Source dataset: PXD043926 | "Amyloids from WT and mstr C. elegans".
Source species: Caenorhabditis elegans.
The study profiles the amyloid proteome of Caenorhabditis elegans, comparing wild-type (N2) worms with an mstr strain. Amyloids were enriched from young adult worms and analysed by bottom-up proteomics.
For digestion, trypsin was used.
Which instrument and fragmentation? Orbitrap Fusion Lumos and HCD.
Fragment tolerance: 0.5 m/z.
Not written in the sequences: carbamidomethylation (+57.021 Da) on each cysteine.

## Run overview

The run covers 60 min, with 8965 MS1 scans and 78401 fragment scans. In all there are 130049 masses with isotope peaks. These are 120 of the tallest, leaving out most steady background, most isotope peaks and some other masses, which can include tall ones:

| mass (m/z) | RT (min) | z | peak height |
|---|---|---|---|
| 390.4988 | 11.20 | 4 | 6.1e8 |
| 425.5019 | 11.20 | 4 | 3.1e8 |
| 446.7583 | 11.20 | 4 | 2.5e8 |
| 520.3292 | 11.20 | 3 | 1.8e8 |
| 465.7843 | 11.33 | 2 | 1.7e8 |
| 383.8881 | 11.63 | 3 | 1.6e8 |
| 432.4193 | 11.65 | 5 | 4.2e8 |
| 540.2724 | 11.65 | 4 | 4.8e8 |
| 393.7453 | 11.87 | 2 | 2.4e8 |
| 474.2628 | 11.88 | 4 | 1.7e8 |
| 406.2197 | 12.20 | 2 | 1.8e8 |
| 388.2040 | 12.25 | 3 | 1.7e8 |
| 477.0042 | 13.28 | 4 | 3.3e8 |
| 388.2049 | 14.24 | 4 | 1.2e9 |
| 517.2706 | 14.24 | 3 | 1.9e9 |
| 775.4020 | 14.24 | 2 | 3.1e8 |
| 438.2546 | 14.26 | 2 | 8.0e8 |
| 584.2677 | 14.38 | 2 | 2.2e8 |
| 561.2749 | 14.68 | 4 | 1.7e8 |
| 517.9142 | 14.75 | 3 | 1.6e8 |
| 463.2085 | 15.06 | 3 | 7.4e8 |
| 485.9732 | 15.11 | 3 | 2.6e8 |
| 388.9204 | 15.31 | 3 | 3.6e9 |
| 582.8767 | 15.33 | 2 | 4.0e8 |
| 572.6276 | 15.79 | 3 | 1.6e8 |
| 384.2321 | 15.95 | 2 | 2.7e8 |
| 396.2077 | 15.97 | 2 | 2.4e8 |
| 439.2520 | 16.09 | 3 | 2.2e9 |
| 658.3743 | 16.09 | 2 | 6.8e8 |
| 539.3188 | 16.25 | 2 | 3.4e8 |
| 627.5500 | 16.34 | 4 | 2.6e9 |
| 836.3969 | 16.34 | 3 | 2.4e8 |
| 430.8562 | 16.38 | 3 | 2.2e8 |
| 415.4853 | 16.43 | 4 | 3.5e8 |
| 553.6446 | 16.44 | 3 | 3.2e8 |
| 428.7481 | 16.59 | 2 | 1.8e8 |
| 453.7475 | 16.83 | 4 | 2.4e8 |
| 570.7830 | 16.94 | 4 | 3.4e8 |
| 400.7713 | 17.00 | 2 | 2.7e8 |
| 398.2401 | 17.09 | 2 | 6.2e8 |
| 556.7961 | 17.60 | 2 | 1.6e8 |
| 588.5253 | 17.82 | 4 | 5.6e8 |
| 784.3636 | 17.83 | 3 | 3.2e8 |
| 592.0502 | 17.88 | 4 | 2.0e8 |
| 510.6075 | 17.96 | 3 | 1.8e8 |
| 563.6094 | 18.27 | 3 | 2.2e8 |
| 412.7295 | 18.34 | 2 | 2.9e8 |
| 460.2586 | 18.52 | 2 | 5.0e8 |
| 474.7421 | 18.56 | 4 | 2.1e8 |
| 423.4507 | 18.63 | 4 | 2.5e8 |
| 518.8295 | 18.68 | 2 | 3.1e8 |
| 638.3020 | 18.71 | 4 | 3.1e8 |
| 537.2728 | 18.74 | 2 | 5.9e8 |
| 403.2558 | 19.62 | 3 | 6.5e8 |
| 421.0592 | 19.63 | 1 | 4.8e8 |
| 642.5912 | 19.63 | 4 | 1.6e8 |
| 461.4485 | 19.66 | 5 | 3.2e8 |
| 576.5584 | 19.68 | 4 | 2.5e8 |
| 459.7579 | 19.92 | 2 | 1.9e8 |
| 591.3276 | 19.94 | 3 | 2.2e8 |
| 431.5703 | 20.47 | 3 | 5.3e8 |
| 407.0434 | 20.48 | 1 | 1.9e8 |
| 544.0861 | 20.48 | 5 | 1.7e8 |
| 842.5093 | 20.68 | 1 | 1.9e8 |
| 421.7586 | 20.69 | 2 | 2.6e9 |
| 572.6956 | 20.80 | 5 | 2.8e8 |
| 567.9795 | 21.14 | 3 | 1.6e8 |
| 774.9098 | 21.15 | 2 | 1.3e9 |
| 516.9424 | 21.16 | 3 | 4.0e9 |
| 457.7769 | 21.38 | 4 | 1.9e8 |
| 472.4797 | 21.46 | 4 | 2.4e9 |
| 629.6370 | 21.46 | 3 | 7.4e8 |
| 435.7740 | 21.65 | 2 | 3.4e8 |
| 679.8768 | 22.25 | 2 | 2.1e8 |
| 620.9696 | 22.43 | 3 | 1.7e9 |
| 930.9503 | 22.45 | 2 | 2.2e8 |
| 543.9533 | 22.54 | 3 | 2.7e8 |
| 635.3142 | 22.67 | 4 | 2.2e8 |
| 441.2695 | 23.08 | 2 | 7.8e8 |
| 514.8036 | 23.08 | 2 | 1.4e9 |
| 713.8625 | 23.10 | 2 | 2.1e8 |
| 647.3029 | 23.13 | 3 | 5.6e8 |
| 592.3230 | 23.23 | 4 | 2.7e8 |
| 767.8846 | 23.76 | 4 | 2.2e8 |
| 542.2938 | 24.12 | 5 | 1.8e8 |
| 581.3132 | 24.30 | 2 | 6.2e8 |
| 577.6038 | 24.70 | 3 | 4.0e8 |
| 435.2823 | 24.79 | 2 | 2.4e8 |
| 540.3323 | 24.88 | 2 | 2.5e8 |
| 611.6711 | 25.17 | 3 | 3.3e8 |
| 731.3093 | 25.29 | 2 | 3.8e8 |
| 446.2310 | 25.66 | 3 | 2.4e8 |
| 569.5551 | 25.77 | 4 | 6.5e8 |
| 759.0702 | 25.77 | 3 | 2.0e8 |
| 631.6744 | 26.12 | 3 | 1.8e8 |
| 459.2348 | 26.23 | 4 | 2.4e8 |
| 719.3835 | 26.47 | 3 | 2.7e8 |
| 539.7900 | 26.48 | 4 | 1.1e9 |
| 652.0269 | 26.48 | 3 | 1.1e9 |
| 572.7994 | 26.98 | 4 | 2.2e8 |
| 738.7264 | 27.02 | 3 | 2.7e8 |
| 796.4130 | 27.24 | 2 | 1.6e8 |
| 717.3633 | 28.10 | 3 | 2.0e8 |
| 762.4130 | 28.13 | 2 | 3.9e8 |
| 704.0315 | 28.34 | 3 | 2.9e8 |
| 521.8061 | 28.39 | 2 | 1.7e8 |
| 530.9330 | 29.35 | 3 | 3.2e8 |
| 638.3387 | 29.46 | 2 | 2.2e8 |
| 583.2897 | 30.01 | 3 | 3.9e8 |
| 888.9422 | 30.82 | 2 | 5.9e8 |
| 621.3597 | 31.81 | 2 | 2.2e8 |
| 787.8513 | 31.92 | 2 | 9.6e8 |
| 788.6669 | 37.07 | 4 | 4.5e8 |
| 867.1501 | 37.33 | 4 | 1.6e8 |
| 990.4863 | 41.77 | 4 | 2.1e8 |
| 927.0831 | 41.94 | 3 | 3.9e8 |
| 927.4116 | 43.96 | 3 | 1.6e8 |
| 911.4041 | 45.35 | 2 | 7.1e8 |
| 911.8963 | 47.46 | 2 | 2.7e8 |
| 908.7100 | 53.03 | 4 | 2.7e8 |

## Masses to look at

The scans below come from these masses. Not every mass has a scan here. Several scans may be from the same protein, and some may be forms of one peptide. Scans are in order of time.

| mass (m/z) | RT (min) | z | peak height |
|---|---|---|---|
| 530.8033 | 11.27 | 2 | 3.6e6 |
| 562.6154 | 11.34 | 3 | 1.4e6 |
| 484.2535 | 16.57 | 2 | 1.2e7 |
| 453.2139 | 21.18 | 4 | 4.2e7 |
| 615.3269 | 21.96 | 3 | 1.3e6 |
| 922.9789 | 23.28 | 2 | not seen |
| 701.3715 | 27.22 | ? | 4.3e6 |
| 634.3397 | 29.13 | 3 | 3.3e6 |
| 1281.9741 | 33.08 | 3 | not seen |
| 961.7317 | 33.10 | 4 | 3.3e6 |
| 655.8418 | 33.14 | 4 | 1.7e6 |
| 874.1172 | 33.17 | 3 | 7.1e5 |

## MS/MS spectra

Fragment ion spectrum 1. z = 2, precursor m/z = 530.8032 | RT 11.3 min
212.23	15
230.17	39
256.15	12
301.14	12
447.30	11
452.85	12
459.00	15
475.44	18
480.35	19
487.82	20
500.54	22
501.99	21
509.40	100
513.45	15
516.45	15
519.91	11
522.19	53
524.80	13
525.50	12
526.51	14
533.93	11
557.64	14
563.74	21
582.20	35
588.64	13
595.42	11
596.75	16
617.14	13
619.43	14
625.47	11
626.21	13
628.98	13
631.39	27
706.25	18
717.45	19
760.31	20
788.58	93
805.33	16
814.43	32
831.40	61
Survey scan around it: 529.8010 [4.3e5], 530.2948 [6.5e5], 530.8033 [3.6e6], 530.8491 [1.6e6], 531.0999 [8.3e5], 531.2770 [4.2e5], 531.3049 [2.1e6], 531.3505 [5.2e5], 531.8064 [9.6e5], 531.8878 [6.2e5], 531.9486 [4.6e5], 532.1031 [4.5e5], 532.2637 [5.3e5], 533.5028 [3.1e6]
Proposed peptides:
1. TKAEIAK[Carbamyl]EK - 75%
2. TKAEIAKEK[Carbamyl] - 10%
Positional isomers that this scan does not fully resolve.
Source protein: Cytochrome b-c1 complex subunit Rieske, mitochondrial (isp-1, O44512)
Fragment annotation (best match): 447.30 (y3), 631.39 (y5), 760.31 (y6), 831.40 (y7), 480.35 (y8^2), 230.17 (b2), 301.14 (b3), 212.23 (b2-18), 522.19 (precursor-18^2)

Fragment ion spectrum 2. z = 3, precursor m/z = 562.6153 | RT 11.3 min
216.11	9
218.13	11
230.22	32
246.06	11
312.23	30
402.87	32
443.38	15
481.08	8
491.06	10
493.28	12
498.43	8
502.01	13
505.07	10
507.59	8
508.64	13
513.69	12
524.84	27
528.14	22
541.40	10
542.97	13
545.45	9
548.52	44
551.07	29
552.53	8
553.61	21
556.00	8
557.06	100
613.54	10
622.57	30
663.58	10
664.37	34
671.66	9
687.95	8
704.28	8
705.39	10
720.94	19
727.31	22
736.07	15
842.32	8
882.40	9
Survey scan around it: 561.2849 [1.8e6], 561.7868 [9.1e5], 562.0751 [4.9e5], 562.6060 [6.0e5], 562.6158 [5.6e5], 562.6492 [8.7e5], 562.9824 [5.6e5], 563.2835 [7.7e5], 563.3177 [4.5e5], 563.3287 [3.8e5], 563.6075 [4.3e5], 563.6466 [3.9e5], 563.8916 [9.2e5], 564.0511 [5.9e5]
Proposed peptides:
1. NTQVPARDTEDQRR - 90%
Source protein: Cytochrome b-c1 complex subunit Rieske, mitochondrial (isp-1, O44512)
Fragment annotation: 230.22 (y3^2), 402.87 (y6^2), 622.57 (y10^2), 736.07 (y12^2), 491.06 (y12^3), 524.84 (y13^3), 216.11 (b2), 443.38 (b4), 882.40 (b8)

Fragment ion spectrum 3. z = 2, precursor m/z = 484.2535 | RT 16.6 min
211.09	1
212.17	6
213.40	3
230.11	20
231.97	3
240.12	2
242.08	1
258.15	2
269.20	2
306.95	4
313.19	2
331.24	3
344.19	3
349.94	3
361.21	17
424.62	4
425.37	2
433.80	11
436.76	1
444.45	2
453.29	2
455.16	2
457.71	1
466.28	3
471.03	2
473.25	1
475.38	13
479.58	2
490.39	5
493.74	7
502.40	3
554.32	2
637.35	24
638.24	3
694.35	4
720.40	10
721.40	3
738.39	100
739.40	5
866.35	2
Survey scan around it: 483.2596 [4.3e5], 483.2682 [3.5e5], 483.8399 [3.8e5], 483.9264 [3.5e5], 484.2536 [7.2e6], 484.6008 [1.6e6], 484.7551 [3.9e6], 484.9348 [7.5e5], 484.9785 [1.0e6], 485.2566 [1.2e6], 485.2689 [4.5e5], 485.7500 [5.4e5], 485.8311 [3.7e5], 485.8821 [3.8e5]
Proposed peptides:
1. TKTFEWR - 95%
Source protein: Cytochrome b-c1 complex subunit Rieske, mitochondrial (isp-1, O44512)
Fragment annotation: 361.21 (y2), 490.39 (y3), 637.35 (y4), 738.39 (y5), 433.80 (y6^2), 230.11 (b2), 331.24 (b3), 344.19 (y2-17), 720.40 (y5-18), 212.17 (b2-18), 475.38 (precursor-18^2), 638.24 (y4 M+1), 739.40 (y5 M+1)

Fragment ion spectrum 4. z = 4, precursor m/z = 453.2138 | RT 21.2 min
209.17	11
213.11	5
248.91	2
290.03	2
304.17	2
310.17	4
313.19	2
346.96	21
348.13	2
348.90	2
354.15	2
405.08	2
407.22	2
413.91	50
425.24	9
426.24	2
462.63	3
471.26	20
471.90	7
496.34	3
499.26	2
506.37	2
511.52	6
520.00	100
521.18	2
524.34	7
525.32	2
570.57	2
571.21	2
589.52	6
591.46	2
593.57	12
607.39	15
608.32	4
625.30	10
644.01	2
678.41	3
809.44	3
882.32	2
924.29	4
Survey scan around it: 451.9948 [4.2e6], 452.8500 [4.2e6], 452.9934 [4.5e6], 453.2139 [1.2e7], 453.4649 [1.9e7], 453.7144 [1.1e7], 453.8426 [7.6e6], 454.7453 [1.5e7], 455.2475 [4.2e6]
Proposed peptides:
1. AHTDVTFPDMSNYRR - 99%
Source protein: Cytochrome b-c1 complex subunit Rieske, mitochondrial (isp-1, O44512)
Fragment annotation: 413.91 (y6^2), 471.26 (y7^2), 520.00 (y8^2), 346.96 (y8^3), 593.57 (y9^2), 209.17 (b2), 310.17 (b3), 425.24 (b4), 213.11 (b4^2), 524.34 (b5), 625.30 (b6), 678.41 (y5-17), 407.22 (b4-18), 506.37 (b5-18), 607.39 (b6-18), 525.32 (b5 M+1)

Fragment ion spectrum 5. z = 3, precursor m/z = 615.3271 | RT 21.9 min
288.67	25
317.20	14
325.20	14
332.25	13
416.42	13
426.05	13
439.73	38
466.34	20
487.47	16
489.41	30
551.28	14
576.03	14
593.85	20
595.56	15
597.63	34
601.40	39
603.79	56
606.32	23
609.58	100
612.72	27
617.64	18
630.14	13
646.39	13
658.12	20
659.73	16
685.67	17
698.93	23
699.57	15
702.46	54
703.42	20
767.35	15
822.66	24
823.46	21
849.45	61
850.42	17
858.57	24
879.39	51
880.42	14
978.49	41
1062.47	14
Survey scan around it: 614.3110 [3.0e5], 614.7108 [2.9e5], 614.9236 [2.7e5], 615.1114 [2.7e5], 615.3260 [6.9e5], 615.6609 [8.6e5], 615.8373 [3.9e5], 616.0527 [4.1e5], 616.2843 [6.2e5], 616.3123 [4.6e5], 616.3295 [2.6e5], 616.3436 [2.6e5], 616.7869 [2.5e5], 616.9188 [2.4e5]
Proposed peptides:
1. QAAVSHSTGGVFTNGLAVK - 99%
Source protein: Cytochrome b-c1 complex subunit Rieske, mitochondrial (isp-1, O44512)
Fragment annotation: 317.20 (y3), 487.47 (y5), 601.40 (y6), 702.46 (y7), 1062.47 (y11), 858.57 (y18^2), 439.73 (b10-18^2), 489.41 (b11-18^2), 698.93 (b15-18^2), 849.45 (y8 or b18^2), 609.58 (precursor-18^3), 703.42 (y7 M+1)

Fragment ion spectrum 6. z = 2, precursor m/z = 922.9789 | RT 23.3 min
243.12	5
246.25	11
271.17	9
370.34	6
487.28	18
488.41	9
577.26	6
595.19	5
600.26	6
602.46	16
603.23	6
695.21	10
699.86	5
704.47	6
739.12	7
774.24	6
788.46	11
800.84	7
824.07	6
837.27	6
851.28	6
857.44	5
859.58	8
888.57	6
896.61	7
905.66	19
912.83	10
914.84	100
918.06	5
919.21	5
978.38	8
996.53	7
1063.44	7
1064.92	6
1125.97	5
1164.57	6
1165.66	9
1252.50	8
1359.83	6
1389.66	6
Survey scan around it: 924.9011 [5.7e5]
Proposed peptides:
1. QAAVSHSTGGVFTN[Deamidated]GLAVK - 98%
Source protein: Cytochrome b-c1 complex subunit Rieske, mitochondrial (isp-1, O44512)
Fragment annotation: 246.25 (y2), 487.28 (y5), 602.46 (y6), 1063.44 (y11), 1164.57 (y12), 695.21 (y14^2), 271.17 (b3), 370.34 (b4), 896.61 (b10), 577.26 (b6-17), 978.38 (b11-17), 243.12 (a3), 914.84 (precursor-17^2)

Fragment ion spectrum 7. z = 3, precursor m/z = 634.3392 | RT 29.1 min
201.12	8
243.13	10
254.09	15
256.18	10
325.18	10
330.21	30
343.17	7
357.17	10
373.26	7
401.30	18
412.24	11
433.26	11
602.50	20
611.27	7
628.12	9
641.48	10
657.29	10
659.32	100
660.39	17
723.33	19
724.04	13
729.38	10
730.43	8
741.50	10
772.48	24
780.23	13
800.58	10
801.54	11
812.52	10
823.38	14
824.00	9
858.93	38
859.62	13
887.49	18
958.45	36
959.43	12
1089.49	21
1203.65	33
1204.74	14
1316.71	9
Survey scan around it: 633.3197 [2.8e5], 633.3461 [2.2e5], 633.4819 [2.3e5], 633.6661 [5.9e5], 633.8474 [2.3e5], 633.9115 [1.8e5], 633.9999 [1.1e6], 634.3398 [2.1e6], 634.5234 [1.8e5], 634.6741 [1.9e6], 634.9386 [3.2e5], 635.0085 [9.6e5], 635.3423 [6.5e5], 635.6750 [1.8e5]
Proposed peptides:
1. ALASIEINMADIPEGKTK - 99%
Source protein: Cytochrome b-c1 complex subunit Rieske, mitochondrial (isp-1, O44512)
Fragment annotation: 433.26 (y4), 659.32 (y6), 330.21 (y6^2), 772.48 (y7), 887.49 (y8), 958.45 (y9), 1089.49 (y10), 1203.65 (y11), 602.50 (y11^2), 1316.71 (y12), 723.33 (y13^2), 780.23 (y14^2), 823.38 (y15^2), 858.93 (y16^2), 256.18 (b3), 343.17 (b4), 812.52 (b8), 325.18 (b4-18), 660.39 (y6 M+1), 959.43 (y9 M+1), 1204.74 (y11 M+1)

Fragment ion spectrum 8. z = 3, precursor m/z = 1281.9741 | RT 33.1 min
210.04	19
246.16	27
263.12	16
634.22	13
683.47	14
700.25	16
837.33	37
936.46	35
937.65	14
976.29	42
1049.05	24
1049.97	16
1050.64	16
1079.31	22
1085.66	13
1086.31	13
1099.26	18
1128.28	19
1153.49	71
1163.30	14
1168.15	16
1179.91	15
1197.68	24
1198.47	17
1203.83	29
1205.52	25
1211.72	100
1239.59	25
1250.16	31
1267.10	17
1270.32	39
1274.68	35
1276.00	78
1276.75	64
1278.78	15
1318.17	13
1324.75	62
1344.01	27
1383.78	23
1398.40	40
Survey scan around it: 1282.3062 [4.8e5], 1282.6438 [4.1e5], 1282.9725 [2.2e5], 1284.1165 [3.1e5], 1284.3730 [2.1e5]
Proposed peptides:
1. VISGSQQHVNFVAATPAADNVAAFRDVPAEFSTAEAR - 90%
Source protein: Cytochrome b-c1 complex subunit Rieske, mitochondrial (isp-1, O44512)
Fragment annotation: 246.16 (y2), 634.22 (y6), 976.29 (y18^2), 1153.49 (y22^2), 1203.83 (y23^2), 1239.59 (y24^2), 1274.68 (y25^2), 1049.05 (y30^3), 1163.30 (y33^3), 1211.72 (y35^3), 700.25 (b7), 837.33 (b8), 936.46 (b9), 1050.64 (b10), 1197.68 (b11), 1276.75 (b25^2), 1383.78 (b27^2), 1278.78 (b12-18), 683.47 (b7-17 or y19-18^3), 1276.00 (precursor-18^3), 937.65 (b9 M+1)

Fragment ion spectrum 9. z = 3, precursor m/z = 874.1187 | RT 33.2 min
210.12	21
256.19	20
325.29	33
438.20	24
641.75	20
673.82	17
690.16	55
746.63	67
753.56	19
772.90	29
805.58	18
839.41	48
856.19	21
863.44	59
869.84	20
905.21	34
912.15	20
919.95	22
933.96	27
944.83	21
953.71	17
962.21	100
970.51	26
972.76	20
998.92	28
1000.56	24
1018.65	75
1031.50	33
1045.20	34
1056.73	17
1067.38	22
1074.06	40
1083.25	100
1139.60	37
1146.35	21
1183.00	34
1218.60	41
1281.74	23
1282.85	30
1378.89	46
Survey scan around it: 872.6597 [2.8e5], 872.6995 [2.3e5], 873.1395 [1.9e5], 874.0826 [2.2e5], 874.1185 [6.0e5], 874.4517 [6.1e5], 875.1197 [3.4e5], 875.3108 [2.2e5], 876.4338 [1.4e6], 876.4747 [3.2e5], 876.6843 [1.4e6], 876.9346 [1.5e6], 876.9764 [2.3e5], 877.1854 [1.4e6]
Against scan 7, the neutral mass is about 719.34 Da heavier. Recurring here: scan 7's b3. Moved by the same mass, divided by the ion's charge: that scan's y6 to 1378.89 (y11 here), y6^2 to 690.16 (y11^2 here), y11^2 to 962.21 (y16^2 here), y13^2 to 1083.25 (y18^2 here), y14^2 to 1139.60 (y19^2 here).
Proposed peptides:
1. ALASIEINMADIPEGKTKTFEWR - 99%
Source protein: Cytochrome b-c1 complex subunit Rieske, mitochondrial (isp-1, O44512)
Fragment annotation: 1281.74 (y10), 1378.89 (y11), 690.16 (y11^2), 746.63 (y12^2), 839.41 (y14^2), 905.21 (y15^2), 962.21 (y16^2), 1018.65 (y17^2), 1083.25 (y18^2), 1139.60 (y19^2), 1183.00 (y20^2), 1218.60 (y21^2), 256.19 (b3), 325.29 (b4-18), 438.20 (b5-18), 641.75 (y16^3 or y10^2)

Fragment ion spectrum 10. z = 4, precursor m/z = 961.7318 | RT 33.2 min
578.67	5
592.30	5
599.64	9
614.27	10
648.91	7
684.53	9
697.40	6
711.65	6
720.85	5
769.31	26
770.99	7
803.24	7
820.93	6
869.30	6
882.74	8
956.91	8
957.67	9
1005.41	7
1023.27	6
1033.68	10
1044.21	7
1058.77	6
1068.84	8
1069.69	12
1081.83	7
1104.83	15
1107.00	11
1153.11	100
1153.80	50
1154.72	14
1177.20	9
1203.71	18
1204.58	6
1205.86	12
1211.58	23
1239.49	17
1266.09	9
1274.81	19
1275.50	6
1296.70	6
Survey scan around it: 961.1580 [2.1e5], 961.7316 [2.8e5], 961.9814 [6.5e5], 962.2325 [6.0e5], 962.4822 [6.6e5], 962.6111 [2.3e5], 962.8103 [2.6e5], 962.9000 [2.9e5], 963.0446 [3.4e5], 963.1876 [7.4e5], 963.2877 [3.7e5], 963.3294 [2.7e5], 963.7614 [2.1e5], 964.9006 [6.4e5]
The same neutral mass as scan 8, at another charge and at about the same time. The peaks in common include scan 8's y22^2, y23^2, y24^2, y25^2 and y35^3.
Proposed peptides:
1. VISGSQQHVNFVAATPAADNVAAFRDVPAEFSTAEAR - 90%
Source protein: Cytochrome b-c1 complex subunit Rieske, mitochondrial (isp-1, O44512)
Fragment annotation: 1033.68 (y19^2), 1068.84 (y20^2), 1104.83 (y21^2), 1153.11 (y22^2), 769.31 (y22^3), 1203.71 (y23^2), 1239.49 (y24^2), 1274.81 (y25^2), 1211.58 (y35^3), 599.64 (b11^2), 1296.70 (b12), 648.91 (b12^2), 684.53 (b13^2), 1275.50 (y12-17), 1266.09 (y25-17^2 or y25-18^2)

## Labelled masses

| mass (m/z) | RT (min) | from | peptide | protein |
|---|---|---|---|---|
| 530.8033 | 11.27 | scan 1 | TKAEIAK[Carbamyl]EK (site uncertain) | isp-1 |
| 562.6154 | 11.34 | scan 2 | NTQVPARDTEDQRR | isp-1 |
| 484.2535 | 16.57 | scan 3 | TKTFEWR | isp-1 |
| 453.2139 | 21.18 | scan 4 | AHTDVTFPDMSNYRR | isp-1 |
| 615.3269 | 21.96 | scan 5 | QAAVSHSTGGVFTNGLAVK | isp-1 |
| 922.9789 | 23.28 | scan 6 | QAAVSHSTGGVFTN[Deamidated]GLAVK | isp-1 |
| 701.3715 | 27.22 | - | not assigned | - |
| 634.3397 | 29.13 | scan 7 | ALASIEINMADIPEGKTK | isp-1 |
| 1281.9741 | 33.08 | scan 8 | VISGSQQHVNFVAATPAADNVAAFRDVPAEFSTAEAR | isp-1 |
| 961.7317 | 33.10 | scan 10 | VISGSQQHVNFVAATPAADNVAAFRDVPAEFSTAEAR | isp-1 |
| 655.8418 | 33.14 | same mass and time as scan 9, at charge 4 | ALASIEINMADIPEGKTKTFEWR | isp-1 |
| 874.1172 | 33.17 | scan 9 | ALASIEINMADIPEGKTKTFEWR | isp-1 |

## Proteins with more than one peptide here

- Scans 1, 2, 3, 4, 5, 6, 7, 8, 9 and 10: 8 peptides of Cytochrome b-c1 complex subunit Rieske, mitochondrial (isp-1, O44512). These scans cover residues 14-69, 79-93, 98-111, 149-171 and 181-189 of its 276 residues.